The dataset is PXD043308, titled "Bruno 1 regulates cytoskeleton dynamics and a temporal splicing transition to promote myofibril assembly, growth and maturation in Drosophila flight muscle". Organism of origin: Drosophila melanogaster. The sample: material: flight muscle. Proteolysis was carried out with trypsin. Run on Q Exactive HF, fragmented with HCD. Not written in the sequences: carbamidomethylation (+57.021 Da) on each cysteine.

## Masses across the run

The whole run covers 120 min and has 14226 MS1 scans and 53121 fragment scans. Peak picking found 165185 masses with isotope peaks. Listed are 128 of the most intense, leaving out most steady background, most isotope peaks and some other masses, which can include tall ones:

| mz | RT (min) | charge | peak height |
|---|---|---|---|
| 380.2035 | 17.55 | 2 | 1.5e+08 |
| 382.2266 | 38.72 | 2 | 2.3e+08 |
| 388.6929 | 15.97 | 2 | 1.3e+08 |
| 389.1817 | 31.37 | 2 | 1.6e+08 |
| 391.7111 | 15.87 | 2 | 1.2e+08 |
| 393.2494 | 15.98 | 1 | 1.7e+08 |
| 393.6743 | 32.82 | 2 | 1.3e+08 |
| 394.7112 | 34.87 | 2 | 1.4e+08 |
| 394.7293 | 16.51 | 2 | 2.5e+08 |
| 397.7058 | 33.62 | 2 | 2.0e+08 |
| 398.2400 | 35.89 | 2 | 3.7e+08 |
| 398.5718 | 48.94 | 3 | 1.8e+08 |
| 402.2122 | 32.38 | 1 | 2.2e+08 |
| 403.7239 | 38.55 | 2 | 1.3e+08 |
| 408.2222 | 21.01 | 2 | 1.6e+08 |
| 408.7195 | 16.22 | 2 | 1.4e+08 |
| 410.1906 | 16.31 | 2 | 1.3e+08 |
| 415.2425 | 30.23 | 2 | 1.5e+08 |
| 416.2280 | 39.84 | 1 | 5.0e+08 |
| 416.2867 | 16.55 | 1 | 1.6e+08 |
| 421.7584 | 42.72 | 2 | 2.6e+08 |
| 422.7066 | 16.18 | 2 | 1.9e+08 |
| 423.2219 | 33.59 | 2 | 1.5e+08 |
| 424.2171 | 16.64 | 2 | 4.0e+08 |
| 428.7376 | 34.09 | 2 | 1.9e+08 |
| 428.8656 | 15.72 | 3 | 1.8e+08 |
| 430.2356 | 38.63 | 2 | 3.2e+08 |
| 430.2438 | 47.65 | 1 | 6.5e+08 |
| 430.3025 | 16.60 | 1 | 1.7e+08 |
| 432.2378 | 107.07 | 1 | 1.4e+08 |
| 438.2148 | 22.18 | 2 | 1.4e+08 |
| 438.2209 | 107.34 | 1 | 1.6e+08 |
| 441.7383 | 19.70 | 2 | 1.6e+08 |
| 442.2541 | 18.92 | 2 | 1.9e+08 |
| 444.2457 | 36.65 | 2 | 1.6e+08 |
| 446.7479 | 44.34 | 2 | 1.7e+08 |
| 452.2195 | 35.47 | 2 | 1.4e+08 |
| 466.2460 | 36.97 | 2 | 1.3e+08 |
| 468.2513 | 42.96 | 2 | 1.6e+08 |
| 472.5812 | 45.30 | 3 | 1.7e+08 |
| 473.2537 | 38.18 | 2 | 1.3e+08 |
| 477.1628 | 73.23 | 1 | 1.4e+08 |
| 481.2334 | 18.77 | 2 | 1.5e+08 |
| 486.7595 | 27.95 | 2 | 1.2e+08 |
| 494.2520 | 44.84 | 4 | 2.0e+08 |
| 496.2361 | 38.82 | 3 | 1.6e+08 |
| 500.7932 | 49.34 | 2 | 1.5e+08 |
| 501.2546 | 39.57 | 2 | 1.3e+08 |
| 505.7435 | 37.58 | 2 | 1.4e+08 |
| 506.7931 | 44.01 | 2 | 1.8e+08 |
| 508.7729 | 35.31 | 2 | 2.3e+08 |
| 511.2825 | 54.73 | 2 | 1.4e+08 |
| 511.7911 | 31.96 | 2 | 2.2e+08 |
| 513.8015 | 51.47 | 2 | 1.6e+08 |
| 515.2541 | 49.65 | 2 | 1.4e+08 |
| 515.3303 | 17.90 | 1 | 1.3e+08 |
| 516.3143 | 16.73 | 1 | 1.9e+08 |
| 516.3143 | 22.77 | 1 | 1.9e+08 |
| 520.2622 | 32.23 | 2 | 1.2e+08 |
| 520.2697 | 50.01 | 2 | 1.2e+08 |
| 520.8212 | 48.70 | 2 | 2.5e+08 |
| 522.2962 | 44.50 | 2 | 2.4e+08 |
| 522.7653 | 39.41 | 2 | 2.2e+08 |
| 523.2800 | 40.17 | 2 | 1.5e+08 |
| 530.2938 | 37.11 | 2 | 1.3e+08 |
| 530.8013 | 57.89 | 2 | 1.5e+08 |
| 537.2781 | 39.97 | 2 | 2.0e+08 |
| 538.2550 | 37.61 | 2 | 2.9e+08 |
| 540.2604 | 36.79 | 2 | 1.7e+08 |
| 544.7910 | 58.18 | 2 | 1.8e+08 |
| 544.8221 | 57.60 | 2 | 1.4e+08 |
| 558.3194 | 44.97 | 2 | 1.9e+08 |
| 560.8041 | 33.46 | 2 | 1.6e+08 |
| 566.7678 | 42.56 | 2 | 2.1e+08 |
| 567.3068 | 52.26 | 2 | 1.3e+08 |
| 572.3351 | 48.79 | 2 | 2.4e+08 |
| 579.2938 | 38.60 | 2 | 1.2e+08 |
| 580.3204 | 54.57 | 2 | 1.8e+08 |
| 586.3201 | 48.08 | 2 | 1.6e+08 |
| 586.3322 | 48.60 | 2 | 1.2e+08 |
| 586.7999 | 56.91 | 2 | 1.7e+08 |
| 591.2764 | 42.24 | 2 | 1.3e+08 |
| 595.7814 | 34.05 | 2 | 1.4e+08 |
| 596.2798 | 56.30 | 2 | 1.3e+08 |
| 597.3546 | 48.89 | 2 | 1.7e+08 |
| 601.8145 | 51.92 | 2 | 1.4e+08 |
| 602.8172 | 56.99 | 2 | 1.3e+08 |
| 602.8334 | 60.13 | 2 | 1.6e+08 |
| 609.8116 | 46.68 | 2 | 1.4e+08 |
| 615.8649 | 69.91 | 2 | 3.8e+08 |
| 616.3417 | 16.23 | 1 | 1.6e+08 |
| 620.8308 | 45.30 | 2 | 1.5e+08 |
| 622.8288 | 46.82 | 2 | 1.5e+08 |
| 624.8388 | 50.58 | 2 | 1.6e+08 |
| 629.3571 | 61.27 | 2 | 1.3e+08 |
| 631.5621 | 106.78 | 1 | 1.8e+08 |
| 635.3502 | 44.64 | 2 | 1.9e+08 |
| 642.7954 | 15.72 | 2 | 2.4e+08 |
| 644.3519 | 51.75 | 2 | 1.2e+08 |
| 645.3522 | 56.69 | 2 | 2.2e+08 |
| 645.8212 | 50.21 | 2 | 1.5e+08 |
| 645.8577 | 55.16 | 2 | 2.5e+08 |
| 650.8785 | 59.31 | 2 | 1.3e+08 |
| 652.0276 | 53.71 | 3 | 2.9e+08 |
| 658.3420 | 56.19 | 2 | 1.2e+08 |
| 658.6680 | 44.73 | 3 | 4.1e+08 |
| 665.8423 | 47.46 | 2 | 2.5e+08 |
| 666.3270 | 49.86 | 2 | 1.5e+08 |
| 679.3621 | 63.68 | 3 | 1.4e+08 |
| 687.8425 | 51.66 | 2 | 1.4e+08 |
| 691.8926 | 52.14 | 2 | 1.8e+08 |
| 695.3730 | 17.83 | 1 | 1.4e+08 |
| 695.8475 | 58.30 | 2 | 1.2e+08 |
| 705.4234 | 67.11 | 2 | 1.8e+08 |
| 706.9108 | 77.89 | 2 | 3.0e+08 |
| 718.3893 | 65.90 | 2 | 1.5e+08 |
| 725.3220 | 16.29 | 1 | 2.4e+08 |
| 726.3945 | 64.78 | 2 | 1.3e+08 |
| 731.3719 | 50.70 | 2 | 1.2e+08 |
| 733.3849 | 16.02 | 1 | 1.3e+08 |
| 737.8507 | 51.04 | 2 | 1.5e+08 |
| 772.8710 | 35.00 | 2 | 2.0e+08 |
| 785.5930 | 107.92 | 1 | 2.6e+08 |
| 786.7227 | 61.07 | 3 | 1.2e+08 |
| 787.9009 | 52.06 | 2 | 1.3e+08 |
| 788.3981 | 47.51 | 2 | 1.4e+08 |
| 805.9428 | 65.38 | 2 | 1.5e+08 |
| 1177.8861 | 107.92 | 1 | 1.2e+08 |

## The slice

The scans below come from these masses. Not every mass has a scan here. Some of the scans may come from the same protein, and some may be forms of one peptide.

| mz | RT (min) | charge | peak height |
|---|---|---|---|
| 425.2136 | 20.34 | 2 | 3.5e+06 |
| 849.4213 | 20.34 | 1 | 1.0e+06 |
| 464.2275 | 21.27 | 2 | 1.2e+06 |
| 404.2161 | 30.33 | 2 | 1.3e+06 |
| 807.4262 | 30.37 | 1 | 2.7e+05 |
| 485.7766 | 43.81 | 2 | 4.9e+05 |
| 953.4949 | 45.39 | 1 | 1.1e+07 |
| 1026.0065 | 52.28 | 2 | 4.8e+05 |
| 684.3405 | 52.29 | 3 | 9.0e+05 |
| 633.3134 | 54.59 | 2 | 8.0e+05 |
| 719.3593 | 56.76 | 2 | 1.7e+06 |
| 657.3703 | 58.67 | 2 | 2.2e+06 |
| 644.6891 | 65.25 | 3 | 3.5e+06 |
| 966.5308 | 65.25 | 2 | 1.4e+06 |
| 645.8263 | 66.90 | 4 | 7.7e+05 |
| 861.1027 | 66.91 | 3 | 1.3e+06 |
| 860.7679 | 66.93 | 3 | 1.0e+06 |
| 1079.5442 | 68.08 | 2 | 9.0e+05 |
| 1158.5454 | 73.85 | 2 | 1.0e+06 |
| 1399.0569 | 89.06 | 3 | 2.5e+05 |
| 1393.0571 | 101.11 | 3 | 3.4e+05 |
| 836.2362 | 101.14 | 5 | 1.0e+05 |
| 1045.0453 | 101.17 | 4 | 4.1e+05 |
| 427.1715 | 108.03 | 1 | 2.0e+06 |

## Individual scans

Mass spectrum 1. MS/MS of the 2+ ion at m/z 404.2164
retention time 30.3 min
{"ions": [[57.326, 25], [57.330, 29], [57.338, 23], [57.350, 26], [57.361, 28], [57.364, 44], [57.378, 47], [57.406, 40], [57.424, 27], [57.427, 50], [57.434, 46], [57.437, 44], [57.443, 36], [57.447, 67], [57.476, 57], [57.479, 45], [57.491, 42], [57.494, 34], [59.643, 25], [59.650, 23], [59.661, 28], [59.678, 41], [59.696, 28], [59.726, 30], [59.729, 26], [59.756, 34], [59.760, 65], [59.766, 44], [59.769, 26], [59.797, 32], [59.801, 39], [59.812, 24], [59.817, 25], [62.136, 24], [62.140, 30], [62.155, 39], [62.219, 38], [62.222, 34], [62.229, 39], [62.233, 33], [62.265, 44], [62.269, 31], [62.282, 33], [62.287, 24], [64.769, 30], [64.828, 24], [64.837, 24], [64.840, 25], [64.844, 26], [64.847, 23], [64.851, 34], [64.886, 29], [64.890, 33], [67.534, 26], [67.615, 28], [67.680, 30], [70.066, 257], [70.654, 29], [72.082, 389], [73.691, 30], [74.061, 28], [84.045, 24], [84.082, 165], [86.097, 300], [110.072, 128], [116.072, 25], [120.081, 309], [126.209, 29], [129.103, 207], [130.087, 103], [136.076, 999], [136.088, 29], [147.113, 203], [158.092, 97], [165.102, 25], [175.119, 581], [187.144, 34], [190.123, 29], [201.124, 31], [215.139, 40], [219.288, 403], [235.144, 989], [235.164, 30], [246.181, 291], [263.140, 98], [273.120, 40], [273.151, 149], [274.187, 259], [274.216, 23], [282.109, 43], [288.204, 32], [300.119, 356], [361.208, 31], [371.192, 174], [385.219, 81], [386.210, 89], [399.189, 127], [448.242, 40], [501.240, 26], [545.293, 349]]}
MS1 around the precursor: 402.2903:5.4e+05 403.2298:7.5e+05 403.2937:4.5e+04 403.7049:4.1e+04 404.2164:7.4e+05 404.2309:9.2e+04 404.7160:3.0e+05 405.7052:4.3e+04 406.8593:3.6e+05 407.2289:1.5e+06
Candidates, best first:
1. YVPSDVK (98%)
Source protein: Lipid droplet-associated hydrolase (sturkopf, Q9W0H3)
Labelled peaks: 147.113 is y1, 246.181 is y2, 361.208 is y3, 448.242 is y4, 545.293 is y5, 273.151 is y5++, 263.140 is b2, 129.103 is y1-H2O, 130.087 is y1-NH3, 235.144 is a2, 282.109 is internal-PSD-H2O, 300.119 is internal-PSD, 399.189 is internal-VPSD, 70.066 is immonium P, 72.082 is immonium V, 84.082 is immonium K-NH3, 136.076 is immonium Y

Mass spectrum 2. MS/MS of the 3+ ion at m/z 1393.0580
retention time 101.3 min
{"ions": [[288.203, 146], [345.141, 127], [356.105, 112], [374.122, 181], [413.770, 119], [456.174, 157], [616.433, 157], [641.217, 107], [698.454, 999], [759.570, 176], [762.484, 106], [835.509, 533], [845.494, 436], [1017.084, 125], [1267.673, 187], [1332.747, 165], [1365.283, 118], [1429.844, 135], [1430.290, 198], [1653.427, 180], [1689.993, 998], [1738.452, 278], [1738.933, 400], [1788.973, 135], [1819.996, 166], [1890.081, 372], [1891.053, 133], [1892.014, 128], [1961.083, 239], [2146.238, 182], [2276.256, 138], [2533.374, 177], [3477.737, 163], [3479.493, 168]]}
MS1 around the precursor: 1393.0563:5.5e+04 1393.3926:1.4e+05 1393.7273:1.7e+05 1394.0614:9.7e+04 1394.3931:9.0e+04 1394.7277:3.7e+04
Candidates, best first:
1. TQDEEVGDGTTSVIVLAGEMLAAAEPFLQQQIHPTVIIR (90%)
Source protein: T-complex protein 1 subunit gamma (CCT3, P48605)
Labelled peaks: 288.203 is y2, 698.454 is y6, 835.509 is y7, 1689.993 is y14, 845.494 is y14++, 1890.081 is y16, 1961.083 is y17, 2276.256 is y20, 2533.374 is y23, 1738.452 is y33++, 345.141 is b3, 456.174 is b4-H2O, 374.122 is internal-DEE

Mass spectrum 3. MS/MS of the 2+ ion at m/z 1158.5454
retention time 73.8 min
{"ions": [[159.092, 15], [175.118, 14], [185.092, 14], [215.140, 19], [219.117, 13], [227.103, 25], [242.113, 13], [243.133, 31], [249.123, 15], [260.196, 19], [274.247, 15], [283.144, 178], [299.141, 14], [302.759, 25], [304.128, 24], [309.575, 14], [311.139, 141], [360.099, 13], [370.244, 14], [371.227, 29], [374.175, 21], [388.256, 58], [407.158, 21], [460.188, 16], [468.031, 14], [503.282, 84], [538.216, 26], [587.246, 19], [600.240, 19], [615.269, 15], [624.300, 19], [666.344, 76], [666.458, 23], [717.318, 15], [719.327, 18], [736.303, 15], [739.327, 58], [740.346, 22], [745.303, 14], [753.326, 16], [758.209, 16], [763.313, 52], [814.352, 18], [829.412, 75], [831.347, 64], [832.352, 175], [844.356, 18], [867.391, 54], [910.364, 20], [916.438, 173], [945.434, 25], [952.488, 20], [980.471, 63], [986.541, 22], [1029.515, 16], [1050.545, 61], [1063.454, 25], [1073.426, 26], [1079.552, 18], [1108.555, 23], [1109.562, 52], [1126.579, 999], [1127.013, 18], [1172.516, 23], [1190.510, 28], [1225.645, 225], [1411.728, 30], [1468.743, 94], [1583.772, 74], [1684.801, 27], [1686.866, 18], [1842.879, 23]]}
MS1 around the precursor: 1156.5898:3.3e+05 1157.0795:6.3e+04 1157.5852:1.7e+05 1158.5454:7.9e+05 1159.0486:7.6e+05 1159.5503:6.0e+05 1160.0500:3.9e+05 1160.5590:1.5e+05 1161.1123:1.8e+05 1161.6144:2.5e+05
Candidates, best first:
1. FYYGTTDGWVPISYYDQLK (99%)
Source protein: Lipid droplet-associated hydrolase (sturkopf, Q9W0H3)
Labelled peaks: 260.196 is y2, 388.256 is y3, 503.282 is y4, 666.344 is y5, 829.412 is y6, 916.438 is y7, 1029.515 is y8, 1126.579 is y9, 1225.645 is y10, 1411.728 is y11, 1468.743 is y12, 1583.772 is y13, 1684.801 is y14, 1842.879 is y16, 311.139 is b2, 1190.510 is b10, 370.244 is y3-H2O, 371.227 is y3-NH3, 1108.555 is y9-H2O, 1109.562 is y9-NH3, 1073.426 is b9-H2O, 1172.516 is b10-H2O, 283.144 is a2, 407.158 is internal-YDQ, 624.300 is internal-PISYY, 739.327 is internal-PISYYD, 159.092 is immonium W

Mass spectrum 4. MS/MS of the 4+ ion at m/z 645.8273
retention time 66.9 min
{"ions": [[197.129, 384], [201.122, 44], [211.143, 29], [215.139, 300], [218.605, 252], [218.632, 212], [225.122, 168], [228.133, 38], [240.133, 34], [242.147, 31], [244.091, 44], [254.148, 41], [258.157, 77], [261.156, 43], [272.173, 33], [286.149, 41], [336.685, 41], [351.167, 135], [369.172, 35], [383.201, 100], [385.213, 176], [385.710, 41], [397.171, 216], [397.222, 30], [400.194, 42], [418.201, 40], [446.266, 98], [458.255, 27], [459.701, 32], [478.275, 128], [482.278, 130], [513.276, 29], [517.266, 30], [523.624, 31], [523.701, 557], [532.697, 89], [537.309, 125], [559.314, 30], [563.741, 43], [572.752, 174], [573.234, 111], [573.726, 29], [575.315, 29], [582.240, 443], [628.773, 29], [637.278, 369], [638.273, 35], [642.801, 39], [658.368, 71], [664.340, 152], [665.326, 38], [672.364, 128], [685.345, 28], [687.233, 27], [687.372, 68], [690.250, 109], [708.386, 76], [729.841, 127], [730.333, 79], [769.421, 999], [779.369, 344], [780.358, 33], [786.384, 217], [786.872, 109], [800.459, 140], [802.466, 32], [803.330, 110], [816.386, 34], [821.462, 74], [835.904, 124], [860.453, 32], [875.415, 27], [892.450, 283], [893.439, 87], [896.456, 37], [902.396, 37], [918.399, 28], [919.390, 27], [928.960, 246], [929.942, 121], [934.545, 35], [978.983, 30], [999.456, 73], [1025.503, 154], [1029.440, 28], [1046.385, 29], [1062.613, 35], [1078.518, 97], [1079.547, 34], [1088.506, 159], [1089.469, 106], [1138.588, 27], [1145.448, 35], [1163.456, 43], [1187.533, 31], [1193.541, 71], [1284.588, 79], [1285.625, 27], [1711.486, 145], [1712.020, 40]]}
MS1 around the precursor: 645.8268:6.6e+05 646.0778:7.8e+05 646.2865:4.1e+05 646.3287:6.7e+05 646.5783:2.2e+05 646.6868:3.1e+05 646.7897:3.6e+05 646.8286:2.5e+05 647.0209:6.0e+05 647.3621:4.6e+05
Candidates, best first:
1. ELGDLPVWVIGHAGHDDPPEASIR (90%)
Source protein: Lipid droplet-associated hydrolase (sturkopf, Q9W0H3)
Labelled peaks: 446.266 is y4, 575.315 is y5, 672.364 is y6, 336.685 is y6++, 769.421 is y7, 385.213 is y7++, 999.456 is y9, 1193.541 is y11, 729.841 is y14++, 786.384 is y15++, 835.904 is y16++, 928.960 is y17++, 225.122 is b2-H2O, 397.171 is b4-H2O, 892.450 is b8-H2O, 215.139 is a2, 482.278 is internal-PVWV
Further peaks fit a co-eluting peptide: HINLPTYGEIIQNAINK, charge 3, m/z 646.69; its peaks: 261.156 is y2, 478.275 is b4, 559.314 is y5, 687.372 is y6, 800.459 is y7, 896.456 is b8, 1025.503 is b9, 1138.588 is b10

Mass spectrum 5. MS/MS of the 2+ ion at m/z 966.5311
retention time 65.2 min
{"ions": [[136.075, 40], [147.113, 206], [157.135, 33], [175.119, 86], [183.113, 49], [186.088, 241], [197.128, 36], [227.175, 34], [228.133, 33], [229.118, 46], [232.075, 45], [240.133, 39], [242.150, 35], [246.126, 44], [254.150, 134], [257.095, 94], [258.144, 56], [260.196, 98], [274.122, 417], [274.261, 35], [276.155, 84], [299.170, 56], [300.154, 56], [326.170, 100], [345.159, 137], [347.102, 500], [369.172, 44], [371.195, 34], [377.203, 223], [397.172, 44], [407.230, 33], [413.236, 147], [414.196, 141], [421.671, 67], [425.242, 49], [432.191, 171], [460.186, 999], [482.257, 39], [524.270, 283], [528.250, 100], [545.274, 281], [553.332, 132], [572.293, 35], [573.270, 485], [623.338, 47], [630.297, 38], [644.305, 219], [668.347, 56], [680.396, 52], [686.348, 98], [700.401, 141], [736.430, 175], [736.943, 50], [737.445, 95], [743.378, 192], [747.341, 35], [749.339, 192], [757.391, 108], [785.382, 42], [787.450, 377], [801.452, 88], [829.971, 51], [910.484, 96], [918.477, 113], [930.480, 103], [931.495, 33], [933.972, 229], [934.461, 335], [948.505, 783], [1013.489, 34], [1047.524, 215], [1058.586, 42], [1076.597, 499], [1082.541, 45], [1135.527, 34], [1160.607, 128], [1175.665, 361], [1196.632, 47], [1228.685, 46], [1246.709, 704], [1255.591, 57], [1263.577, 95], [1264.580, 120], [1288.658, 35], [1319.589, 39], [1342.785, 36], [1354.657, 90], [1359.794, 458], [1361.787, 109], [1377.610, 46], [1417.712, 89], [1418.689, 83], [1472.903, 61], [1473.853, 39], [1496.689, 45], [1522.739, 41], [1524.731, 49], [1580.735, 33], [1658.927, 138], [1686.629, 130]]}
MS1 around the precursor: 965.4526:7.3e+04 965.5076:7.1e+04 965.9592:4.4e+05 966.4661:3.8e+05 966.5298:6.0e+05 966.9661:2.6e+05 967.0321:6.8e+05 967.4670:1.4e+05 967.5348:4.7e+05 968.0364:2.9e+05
Candidates, best first:
1. ICADIIAVKPDLVFTEK (99%)
Source protein: T-complex protein 1 subunit gamma (CCT3, P48605)
Labelled peaks: 147.113 is y1, 276.155 is y2, 377.203 is y3, 524.270 is y4, 623.338 is y5, 736.430 is y6, 948.505 is y8, 1076.597 is y9, 1175.665 is y10, 1246.709 is y11, 1359.794 is y12, 680.396 is y12++, 736.943 is y13++, 1658.927 is y15, 829.971 is y15++, 274.122 is b2, 345.159 is b3, 460.186 is b4, 573.270 is b5, 686.348 is b6, 757.391 is b7, 1196.632 is b11, 258.144 is y2-H2O, 1058.586 is y9-H2O, 1228.685 is y11-H2O, 668.347 is b6-H2O, 246.126 is a2, 432.191 is a4, 545.274 is a5, 227.175 is internal-II, 229.118 is internal-DI, 232.075 is internal-CA, 300.154 is internal-ADI, 326.170 is internal-PDL, 347.102 is internal-CAD, 413.236 is internal-ADII, 425.242 is internal-PDLV

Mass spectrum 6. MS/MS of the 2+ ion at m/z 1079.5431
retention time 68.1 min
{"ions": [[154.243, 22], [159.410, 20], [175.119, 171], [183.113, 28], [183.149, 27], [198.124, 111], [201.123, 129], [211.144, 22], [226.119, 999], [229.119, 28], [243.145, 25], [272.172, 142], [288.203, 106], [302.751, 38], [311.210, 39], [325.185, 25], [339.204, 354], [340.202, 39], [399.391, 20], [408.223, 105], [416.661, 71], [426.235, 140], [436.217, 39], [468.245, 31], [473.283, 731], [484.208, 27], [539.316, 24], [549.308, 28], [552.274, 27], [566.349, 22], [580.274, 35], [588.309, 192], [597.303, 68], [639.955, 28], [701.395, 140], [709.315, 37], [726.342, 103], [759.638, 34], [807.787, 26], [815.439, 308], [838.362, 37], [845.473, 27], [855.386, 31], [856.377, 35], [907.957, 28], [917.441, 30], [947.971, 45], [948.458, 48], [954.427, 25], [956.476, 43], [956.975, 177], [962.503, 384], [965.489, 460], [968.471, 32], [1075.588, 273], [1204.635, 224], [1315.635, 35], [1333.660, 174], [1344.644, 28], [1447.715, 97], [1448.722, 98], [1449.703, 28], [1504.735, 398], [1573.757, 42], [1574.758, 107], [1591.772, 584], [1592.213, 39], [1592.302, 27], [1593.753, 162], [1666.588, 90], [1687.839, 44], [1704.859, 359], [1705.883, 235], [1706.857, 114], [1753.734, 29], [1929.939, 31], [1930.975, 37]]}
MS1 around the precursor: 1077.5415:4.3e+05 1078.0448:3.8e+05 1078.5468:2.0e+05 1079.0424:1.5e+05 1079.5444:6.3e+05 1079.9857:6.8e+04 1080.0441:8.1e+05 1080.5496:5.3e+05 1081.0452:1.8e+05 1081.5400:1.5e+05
Candidates, best first:
1. EVPQLSGNEELFNLDGQIR (99%)
Source protein: Lipid droplet-associated hydrolase (sturkopf, Q9W0H3)
Labelled peaks: 175.119 is y1, 288.203 is y2, 473.283 is y4, 588.309 is y5, 701.395 is y6, 815.439 is y7, 962.503 is y8, 1075.588 is y9, 1204.635 is y10, 1333.660 is y11, 1447.715 is y12, 1504.735 is y13, 1591.772 is y14, 1704.859 is y15, 965.489 is y17++, 229.119 is b2, 1573.757 is y14-H2O, 1574.758 is y14-NH3, 1687.839 is y15-NH3, 907.957 is y16-H2O++, 956.476 is y17-H2O++, 956.975 is y17-NH3++, 436.217 is b4-H2O, 549.308 is b5-H2O, 201.123 is a2, 198.124 is internal-PQ-CO, 226.119 is internal-PQ, 325.185 is internal-VPQ, 339.204 is internal-PQL, 426.235 is internal-PQLS, 597.303 is internal-PQLSGN, 1448.722 is y12 13C

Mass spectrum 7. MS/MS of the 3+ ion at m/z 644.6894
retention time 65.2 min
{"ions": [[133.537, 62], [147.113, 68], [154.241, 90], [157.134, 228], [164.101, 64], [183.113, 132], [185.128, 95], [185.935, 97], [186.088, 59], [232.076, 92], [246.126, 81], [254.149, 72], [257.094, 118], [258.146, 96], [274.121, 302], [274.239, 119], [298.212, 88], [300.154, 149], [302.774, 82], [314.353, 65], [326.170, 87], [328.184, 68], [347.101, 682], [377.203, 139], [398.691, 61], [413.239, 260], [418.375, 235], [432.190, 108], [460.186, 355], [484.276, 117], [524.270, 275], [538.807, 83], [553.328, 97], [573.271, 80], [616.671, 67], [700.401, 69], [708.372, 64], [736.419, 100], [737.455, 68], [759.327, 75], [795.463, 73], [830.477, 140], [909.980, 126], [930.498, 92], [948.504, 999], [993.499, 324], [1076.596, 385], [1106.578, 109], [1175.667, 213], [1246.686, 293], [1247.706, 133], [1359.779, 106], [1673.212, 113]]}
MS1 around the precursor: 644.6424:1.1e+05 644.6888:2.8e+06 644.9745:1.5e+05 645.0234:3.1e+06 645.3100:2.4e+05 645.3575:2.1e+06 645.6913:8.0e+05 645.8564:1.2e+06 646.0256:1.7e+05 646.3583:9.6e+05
The same neutral mass as scan 5, at another charge and at about the same time. Recurring here: scan 5's y1, y3, y4, y6, y8, y9, y10 and y12.
Candidates, best first:
1. ICADIIAVKPDLVFTEK (99%)
Source protein: T-complex protein 1 subunit gamma (CCT3, P48605)
Labelled peaks: 147.113 is y1, 377.203 is y3, 524.270 is y4, 736.419 is y6, 948.504 is y8, 1076.596 is y9, 538.807 is y9++, 1175.667 is y10, 1359.779 is y12, 909.980 is y16++, 274.121 is b2, 460.186 is b4, 573.271 is b5, 258.146 is y2-H2O, 930.498 is y8-H2O, 246.126 is a2, 432.190 is a4, 157.134 is internal-IA-CO, 185.128 is internal-IA, 232.076 is internal-CA, 298.212 is internal-IIA, 300.154 is internal-ADI, 326.170 is internal-PDL, 328.184 is internal-DLV, 347.101 is internal-CAD, 413.239 is internal-ADII

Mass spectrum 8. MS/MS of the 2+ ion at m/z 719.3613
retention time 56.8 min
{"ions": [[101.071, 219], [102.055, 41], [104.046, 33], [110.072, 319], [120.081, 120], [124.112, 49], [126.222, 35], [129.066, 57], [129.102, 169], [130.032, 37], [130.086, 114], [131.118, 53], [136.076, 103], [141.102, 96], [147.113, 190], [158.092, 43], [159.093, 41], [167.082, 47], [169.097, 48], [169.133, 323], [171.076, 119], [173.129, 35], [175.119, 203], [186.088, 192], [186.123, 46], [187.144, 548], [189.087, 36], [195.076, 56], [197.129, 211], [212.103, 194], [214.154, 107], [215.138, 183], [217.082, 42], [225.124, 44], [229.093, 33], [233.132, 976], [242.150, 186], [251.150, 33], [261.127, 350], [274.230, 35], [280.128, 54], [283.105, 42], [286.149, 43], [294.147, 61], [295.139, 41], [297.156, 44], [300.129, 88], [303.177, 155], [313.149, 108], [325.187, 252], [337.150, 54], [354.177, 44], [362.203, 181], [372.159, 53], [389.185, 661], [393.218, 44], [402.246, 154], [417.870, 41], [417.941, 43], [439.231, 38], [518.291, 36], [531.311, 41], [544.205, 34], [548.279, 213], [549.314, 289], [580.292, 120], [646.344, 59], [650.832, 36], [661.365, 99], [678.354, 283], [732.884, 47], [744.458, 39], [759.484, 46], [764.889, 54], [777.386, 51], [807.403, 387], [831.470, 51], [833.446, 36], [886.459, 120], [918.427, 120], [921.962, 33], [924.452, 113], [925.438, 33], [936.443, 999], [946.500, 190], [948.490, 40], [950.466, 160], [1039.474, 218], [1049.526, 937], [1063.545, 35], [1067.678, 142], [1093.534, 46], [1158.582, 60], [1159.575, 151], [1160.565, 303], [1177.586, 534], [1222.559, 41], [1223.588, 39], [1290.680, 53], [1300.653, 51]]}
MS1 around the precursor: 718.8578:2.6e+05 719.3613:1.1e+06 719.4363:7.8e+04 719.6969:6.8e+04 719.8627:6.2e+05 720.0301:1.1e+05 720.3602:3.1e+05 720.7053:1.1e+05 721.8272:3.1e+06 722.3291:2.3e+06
Candidates, best first:
1. M(+15.99)LQIEEEFVQR (90%)
Source protein: T-complex protein 1 subunit gamma (CCT3, P48605)
Labelled peaks: 175.119 is y1, 303.177 is y2, 402.246 is y3, 549.314 is y4, 678.354 is y5, 807.403 is y6, 936.443 is y7, 1049.526 is y8, 1177.586 is y9, 261.127 is b2, 389.185 is b3, 158.092 is y1-NH3, 286.149 is y2-NH3, 918.427 is y7-H2O, 1159.575 is y9-H2O, 1160.565 is y9-NH3, 580.292 is y9-H2O++, 197.129 is b2-CH4SO, 325.187 is b3-CH4SO, 372.159 is b3-NH3, 233.132 is a2, 214.154 is internal-LQ-CO, 242.150 is internal-LQ, 101.071 is immonium Q, 102.055 is immonium E, 120.081 is immonium F
Further peaks fit a co-eluting peptide: ANNVDFMDAEALK, charge 2, m/z 719.34; its peaks: 147.113 is y1, 186.088 is b2, 300.129 is b3, 531.311 is y5, 646.344 is y6, 777.386 is y7, 924.452 is y8, 1039.474 is y9

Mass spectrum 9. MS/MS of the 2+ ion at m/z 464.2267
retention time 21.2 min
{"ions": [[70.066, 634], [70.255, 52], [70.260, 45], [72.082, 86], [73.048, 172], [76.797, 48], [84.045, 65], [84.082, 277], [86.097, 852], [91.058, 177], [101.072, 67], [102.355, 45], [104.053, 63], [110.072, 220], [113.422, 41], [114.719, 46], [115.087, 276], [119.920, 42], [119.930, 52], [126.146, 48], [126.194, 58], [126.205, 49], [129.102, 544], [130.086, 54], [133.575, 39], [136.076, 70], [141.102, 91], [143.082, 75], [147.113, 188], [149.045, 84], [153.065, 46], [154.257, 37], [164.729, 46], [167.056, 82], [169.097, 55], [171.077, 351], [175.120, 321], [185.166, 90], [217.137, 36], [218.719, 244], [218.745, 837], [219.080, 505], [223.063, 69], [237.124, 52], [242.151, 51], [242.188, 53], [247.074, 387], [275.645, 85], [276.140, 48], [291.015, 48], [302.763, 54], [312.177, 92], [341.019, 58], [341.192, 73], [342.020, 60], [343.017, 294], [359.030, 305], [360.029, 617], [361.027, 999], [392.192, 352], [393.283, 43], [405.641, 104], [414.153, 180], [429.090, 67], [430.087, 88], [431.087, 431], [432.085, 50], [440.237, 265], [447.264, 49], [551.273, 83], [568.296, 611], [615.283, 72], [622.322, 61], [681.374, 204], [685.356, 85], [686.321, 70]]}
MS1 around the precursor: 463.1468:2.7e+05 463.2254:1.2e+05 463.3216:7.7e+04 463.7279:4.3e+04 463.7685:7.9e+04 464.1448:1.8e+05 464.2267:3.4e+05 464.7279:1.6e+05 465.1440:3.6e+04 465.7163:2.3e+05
Candidates, best first:
1. DMIQQHR (99%)
Source protein: Lipid droplet-associated hydrolase (sturkopf, Q9W0H3)
Labelled peaks: 175.120 is y1, 312.177 is y2, 440.237 is y3, 568.296 is y4, 681.374 is y5, 341.192 is y5++, 247.074 is b2, 551.273 is y4-NH3, 276.140 is y4-NH3++, 219.080 is a2, 84.045 is immonium Q-NH3, 86.097 is immonium L/I, 101.072 is immonium Q, 104.053 is immonium M, 110.072 is immonium H

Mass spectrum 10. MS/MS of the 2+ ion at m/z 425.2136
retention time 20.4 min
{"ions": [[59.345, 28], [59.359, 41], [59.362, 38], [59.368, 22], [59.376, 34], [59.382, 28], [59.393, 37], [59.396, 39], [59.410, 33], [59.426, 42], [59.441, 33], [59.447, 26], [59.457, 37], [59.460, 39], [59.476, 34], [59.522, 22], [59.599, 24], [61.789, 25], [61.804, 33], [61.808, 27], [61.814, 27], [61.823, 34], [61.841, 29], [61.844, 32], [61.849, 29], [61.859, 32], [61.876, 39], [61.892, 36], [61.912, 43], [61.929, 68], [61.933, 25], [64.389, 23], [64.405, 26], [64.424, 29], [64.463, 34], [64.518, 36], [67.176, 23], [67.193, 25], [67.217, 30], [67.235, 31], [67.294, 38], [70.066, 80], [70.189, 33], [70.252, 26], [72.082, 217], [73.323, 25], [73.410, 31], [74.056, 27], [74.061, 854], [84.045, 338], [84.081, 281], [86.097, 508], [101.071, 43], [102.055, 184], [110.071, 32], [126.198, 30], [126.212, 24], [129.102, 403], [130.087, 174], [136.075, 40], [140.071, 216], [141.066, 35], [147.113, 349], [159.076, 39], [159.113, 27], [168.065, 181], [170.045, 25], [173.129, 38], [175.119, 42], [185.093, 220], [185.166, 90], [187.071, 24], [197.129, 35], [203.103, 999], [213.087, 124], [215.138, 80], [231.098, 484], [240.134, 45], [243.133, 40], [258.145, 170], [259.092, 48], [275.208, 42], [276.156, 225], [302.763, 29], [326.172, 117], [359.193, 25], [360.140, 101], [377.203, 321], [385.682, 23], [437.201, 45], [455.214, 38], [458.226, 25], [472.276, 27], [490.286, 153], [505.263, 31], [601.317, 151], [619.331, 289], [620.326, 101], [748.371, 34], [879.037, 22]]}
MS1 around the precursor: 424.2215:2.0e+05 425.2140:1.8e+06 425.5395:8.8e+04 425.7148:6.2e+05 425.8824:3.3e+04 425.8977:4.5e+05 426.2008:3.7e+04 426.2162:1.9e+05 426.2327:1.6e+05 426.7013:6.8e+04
Candidates, best first:
1. TEELTEK (99%)
Source protein: T-complex protein 1 subunit gamma (CCT3, P48605)
Labelled peaks: 147.113 is y1, 276.156 is y2, 377.203 is y3, 490.286 is y4, 619.331 is y5, 748.371 is y6, 231.098 is b2, 360.140 is b3, 129.102 is y1-H2O, 130.087 is y1-NH3, 258.145 is y2-H2O, 359.193 is y3-H2O, 472.276 is y4-H2O, 601.317 is y5-H2O, 213.087 is b2-H2O, 455.214 is b4-H2O, 74.061 is a1, 203.103 is a2, 197.129 is internal-LT-H2O, 215.138 is internal-LT, 243.133 is internal-EL, 259.092 is internal-EE, 84.045 is immonium E-H2O, 84.081 is immonium K-NH3, 86.097 is immonium L/I, 102.055 is immonium E

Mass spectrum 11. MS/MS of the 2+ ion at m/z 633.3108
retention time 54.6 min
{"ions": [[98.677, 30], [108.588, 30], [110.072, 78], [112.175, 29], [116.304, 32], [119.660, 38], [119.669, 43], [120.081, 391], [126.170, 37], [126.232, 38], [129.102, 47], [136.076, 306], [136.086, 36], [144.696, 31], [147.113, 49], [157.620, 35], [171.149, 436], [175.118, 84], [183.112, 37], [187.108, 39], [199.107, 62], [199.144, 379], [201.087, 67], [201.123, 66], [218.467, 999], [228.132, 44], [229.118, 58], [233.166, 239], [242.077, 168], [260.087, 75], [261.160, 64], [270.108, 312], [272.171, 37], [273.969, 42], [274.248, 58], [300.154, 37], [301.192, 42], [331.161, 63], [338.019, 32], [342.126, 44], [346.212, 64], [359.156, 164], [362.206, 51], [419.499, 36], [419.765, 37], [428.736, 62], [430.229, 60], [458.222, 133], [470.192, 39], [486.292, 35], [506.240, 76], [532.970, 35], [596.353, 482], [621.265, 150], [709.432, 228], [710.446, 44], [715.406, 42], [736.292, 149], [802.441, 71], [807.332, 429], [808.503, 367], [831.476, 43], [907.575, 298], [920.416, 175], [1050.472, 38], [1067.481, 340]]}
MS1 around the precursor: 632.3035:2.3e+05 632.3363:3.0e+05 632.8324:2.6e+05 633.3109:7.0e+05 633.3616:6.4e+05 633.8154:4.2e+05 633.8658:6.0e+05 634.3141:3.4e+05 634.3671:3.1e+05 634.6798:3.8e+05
Candidates, best first:
1. VVFLADDEMAR (99%)
Source protein: Lipid droplet-associated hydrolase (sturkopf, Q9W0H3)
Labelled peaks: 175.118 is y1, 506.240 is y4, 621.265 is y5, 736.292 is y6, 807.332 is y7, 920.416 is y8, 1067.481 is y9, 199.144 is b2, 346.212 is b3, 171.149 is a2, 300.154 is internal-LAD, 120.081 is immonium F
Further peaks fit a co-eluting peptide: GSDVVVIPAGVPR, charge 2, m/z 633.36; its peaks: 260.087 is b3, 272.171 is y2, 359.156 is b4, 458.222 is b5, 596.353 is y6, 709.432 is y7, 808.503 is y8, 907.575 is y9

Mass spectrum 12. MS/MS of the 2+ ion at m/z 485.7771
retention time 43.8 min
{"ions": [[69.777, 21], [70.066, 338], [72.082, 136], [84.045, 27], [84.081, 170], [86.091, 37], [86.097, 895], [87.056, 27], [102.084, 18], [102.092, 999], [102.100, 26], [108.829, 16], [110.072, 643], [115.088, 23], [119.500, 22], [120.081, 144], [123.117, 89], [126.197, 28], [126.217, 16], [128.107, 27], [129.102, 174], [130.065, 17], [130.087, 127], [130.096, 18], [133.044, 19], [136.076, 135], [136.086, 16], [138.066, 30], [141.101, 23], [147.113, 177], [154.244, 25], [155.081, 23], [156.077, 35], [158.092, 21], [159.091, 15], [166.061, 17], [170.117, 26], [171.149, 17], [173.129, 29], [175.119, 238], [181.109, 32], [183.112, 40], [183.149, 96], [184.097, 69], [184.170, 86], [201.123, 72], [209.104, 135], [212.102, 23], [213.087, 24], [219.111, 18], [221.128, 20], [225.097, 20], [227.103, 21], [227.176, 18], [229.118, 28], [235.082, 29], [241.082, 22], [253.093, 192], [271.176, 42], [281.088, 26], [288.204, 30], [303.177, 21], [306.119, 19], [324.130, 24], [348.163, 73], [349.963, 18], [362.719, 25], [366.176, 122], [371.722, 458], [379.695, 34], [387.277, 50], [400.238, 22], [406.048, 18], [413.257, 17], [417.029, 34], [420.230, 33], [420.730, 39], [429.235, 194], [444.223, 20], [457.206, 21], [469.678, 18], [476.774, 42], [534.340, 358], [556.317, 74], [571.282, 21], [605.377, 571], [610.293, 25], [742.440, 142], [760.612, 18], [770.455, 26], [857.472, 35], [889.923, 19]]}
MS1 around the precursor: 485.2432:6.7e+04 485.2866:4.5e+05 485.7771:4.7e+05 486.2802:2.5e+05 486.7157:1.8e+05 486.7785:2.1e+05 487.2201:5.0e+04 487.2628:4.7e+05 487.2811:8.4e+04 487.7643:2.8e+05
Candidates, best first:
1. IDHAFVLR (99%)
Source protein: Lipid droplet-associated hydrolase (sturkopf, Q9W0H3)
Labelled peaks: 175.119 is y1, 288.204 is y2, 387.277 is y3, 534.340 is y4, 605.377 is y5, 742.440 is y6, 371.722 is y6++, 857.472 is y7, 429.235 is y7++, 229.118 is b2, 366.176 is b3, 219.111 is b4++, 158.092 is y1-NH3, 271.176 is y2-NH3, 420.230 is y7-H2O++, 348.163 is b3-H2O, 201.123 is a2, 476.774 is precursor-H2O++, 181.109 is internal-HA-CO, 209.104 is internal-HA, 225.097 is internal-DH-CO, 253.093 is internal-DH, 324.130 is internal-DHA, 72.082 is immonium V, 86.097 is immonium L/I, 110.072 is immonium H, 120.081 is immonium F

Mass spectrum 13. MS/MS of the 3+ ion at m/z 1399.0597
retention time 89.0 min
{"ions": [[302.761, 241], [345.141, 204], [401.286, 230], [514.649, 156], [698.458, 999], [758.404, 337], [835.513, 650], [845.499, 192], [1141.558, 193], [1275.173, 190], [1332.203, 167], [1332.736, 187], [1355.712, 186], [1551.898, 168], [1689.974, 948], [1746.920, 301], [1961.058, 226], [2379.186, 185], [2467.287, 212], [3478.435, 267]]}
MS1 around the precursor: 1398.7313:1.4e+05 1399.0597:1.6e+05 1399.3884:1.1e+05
Candidates, best first:
1. TQDEEVGDGTTSVIVLAGEM(+15.99)LAAAEPFLQQQIHPTVIIR with an M+2 precursor (60%)
Source protein: T-complex protein 1 subunit gamma (CCT3, P48605), if the peptide is right
Labelled peaks: 401.286 is y3, 698.458 is y6, 835.513 is y7, 1689.974 is y14, 845.499 is y14++, 1961.058 is y17, 1275.173 is y23++, 345.141 is b3

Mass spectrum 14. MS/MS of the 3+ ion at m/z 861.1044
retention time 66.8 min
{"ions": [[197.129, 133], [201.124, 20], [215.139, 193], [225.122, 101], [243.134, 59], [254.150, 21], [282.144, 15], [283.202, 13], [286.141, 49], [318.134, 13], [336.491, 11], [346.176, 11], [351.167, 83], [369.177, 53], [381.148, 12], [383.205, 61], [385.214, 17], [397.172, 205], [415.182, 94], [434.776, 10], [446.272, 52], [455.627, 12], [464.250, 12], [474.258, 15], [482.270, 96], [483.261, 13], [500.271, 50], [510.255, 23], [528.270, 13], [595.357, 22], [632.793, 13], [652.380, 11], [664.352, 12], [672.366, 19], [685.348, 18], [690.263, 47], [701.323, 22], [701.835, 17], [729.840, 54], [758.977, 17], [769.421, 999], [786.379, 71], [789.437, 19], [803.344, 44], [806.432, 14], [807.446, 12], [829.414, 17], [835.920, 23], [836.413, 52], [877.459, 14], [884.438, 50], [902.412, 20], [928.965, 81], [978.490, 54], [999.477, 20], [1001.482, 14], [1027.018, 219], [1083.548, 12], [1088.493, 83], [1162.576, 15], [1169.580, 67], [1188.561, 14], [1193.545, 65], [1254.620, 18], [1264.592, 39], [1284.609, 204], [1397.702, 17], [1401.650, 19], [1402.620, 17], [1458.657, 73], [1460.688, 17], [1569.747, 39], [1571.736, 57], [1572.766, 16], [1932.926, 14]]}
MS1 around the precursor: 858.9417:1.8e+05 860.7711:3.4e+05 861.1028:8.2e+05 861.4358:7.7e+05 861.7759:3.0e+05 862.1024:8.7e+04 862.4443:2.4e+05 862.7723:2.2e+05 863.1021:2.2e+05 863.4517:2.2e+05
Candidates, best first:
1. ELGDLPVWVIGHAGHDDPPEASIR with an M+1 precursor (99%)
Source protein: Lipid droplet-associated hydrolase (sturkopf, Q9W0H3)
Labelled peaks: 446.272 is y4, 672.366 is y6, 769.421 is y7, 385.214 is y7++, 884.438 is y8, 999.477 is y9, 1193.545 is y11, 1264.592 is y12, 632.793 is y12++, 1401.650 is y13, 701.323 is y13++, 1458.657 is y14, 729.840 is y14++, 1571.736 is y15, 786.379 is y15++, 835.920 is y16++, 928.965 is y17++, 978.490 is y18++, 1027.018 is y19++, 1083.548 is y20++, 1169.580 is y22++, 243.134 is b2, 415.182 is b4, 528.270 is b5, 225.122 is b2-H2O, 282.144 is b3-H2O, 397.172 is b4-H2O, 510.255 is b5-H2O, 215.139 is a2, 500.271 is a5, 197.129 is internal-PV, 201.124 is internal-SI, 286.141 is internal-LGD, 383.205 is internal-PVW, 595.357 is internal-PVWVI, 652.380 is internal-PVWVIG

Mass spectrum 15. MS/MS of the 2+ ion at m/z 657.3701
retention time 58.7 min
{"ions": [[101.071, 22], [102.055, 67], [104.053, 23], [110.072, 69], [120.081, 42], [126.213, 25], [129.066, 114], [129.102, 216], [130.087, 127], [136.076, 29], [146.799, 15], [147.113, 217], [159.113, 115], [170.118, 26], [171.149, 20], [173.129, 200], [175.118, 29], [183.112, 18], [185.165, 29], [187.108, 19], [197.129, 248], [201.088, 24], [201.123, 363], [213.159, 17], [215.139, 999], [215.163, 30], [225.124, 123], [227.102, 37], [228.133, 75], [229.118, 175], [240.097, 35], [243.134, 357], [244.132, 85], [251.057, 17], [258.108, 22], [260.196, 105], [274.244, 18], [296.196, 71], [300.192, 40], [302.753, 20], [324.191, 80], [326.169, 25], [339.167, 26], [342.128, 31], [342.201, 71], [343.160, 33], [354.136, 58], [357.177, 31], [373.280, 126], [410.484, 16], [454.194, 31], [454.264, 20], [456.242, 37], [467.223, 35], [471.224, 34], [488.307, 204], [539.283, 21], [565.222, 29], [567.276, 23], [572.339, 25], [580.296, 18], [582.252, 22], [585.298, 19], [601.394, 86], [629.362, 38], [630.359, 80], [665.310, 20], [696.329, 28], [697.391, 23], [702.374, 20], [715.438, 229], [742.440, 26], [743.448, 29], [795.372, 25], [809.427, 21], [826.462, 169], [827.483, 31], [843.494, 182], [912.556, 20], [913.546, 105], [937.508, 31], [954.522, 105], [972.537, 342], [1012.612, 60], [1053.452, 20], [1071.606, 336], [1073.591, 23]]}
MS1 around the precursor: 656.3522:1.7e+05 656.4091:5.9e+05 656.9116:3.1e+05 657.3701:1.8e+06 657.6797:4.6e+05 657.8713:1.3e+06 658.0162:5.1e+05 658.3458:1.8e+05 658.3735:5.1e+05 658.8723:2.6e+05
Candidates, best first:
1. EIVEQNLDLLK (99%)
Source protein: Lipid droplet-associated hydrolase (sturkopf, Q9W0H3)
Labelled peaks: 147.113 is y1, 260.196 is y2, 373.280 is y3, 488.307 is y4, 601.394 is y5, 715.438 is y6, 843.494 is y7, 972.537 is y8, 1071.606 is y9, 243.134 is b2, 342.201 is b3, 129.102 is y1-H2O, 130.087 is y1-NH3, 826.462 is y7-NH3, 954.522 is y8-H2O, 225.124 is b2-H2O, 324.191 is b3-H2O, 696.329 is b6-NH3, 102.055 is a1, 215.139 is a2, 185.165 is internal-IV-CO, 213.159 is internal-IV, 228.133 is internal-NL, 229.118 is internal-VE, 240.097 is internal-EQ-H2O, 258.108 is internal-EQ, 339.167 is internal-VEQ-H2O, 343.160 is internal-NLD, 357.177 is internal-VEQ, 456.242 is internal-NLDL, 101.071 is immonium Q
Further peaks fit a co-eluting peptide: TVVVGLIGPNITK, charge 2, m/z 655.91; its peaks: 201.123 is b2, 300.192 is b3, 572.339 is y5, 629.362 is y6, 912.556 is y9

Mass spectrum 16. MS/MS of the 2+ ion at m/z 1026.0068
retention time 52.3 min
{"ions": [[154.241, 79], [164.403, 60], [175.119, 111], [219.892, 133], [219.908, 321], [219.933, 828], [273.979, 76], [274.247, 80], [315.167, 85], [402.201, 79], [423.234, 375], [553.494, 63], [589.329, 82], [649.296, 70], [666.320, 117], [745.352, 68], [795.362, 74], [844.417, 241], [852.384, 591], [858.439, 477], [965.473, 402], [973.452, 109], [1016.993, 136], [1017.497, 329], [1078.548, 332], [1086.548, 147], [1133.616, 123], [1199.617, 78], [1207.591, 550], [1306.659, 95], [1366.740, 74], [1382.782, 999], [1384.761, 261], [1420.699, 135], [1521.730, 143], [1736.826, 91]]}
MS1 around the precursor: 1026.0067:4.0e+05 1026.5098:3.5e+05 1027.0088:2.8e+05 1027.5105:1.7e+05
Candidates, best first:
1. KGESQTNVEIIGEQDFTR (99%)
Source protein: T-complex protein 1 subunit gamma (CCT3, P48605)
Labelled peaks: 175.119 is y1, 423.234 is y3, 666.320 is y5, 795.362 is y6, 852.384 is y7, 965.473 is y8, 1078.548 is y9, 1207.591 is y10, 1306.659 is y11, 1420.699 is y12, 1521.730 is y13, 1736.826 is y15, 315.167 is b3, 402.201 is b4, 745.352 is b7, 844.417 is b8, 973.452 is b9, 1086.548 is b10, 1199.617 is b11, 649.296 is y5-NH3, 1016.993 is precursor-H2O++, 1017.497 is precursor-NH3++

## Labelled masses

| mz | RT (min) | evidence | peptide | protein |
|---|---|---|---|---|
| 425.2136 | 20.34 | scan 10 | TEELTEK | CCT3 |
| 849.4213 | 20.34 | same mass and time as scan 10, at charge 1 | TEELTEK | CCT3 |
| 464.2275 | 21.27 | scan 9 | DMIQQHR | sturkopf |
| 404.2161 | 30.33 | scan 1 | YVPSDVK | sturkopf |
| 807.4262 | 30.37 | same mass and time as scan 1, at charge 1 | YVPSDVK | sturkopf |
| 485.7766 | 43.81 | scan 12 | IDHAFVLR | sturkopf |
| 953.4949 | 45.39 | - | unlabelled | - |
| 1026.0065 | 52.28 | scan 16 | KGESQTNVEIIGEQDFTR | CCT3 |
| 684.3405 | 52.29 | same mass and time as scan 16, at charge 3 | KGESQTNVEIIGEQDFTR | CCT3 |
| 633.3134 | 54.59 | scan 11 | VVFLADDEMAR | sturkopf |
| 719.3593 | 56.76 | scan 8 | M(+15.99)LQIEEEFVQR | CCT3 |
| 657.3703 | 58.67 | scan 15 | EIVEQNLDLLK | sturkopf |
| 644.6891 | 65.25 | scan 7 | ICADIIAVKPDLVFTEK | CCT3 |
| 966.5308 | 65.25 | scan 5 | ICADIIAVKPDLVFTEK | CCT3 |
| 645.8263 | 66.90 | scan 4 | ELGDLPVWVIGHAGHDDPPEASIR | sturkopf |
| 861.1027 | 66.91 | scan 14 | ELGDLPVWVIGHAGHDDPPEASIR with an M+1 precursor | sturkopf |
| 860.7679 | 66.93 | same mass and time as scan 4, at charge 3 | ELGDLPVWVIGHAGHDDPPEASIR | sturkopf |
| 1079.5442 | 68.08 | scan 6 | EVPQLSGNEELFNLDGQIR | sturkopf |
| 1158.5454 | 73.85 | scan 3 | FYYGTTDGWVPISYYDQLK | sturkopf |
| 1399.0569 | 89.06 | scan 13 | TQDEEVGDGTTSVIVLAGEM(+15.99)LAAAEPFLQQQIHPTVIIR with an M+2 precursor (uncertain) | CCT3, if the peptide is right |
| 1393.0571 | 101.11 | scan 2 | TQDEEVGDGTTSVIVLAGEMLAAAEPFLQQQIHPTVIIR | CCT3 |
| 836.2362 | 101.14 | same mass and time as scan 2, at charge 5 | TQDEEVGDGTTSVIVLAGEMLAAAEPFLQQQIHPTVIIR | CCT3 |
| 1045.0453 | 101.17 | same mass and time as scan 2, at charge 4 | TQDEEVGDGTTSVIVLAGEMLAAAEPFLQQQIHPTVIIR | CCT3 |
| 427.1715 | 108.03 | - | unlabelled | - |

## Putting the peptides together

- Scans 1, 3, 4, 6, 9, 11, 12, 14 and 15: 8 peptides of Lipid droplet-associated hydrolase (sturkopf, Q9W0H3). These scans cover residues 55-97, 106-112, 220-230, 237-266, 281-288 and 299-305 of its 307 residues.
- Scans 2, 5, 7, 8, 10 and 16: 5 peptides of T-complex protein 1 subunit gamma (CCT3, P48605). These scans cover residues 87-125, 251-296 and 337-343 of its 544 residues. Scan 13 may belong here too.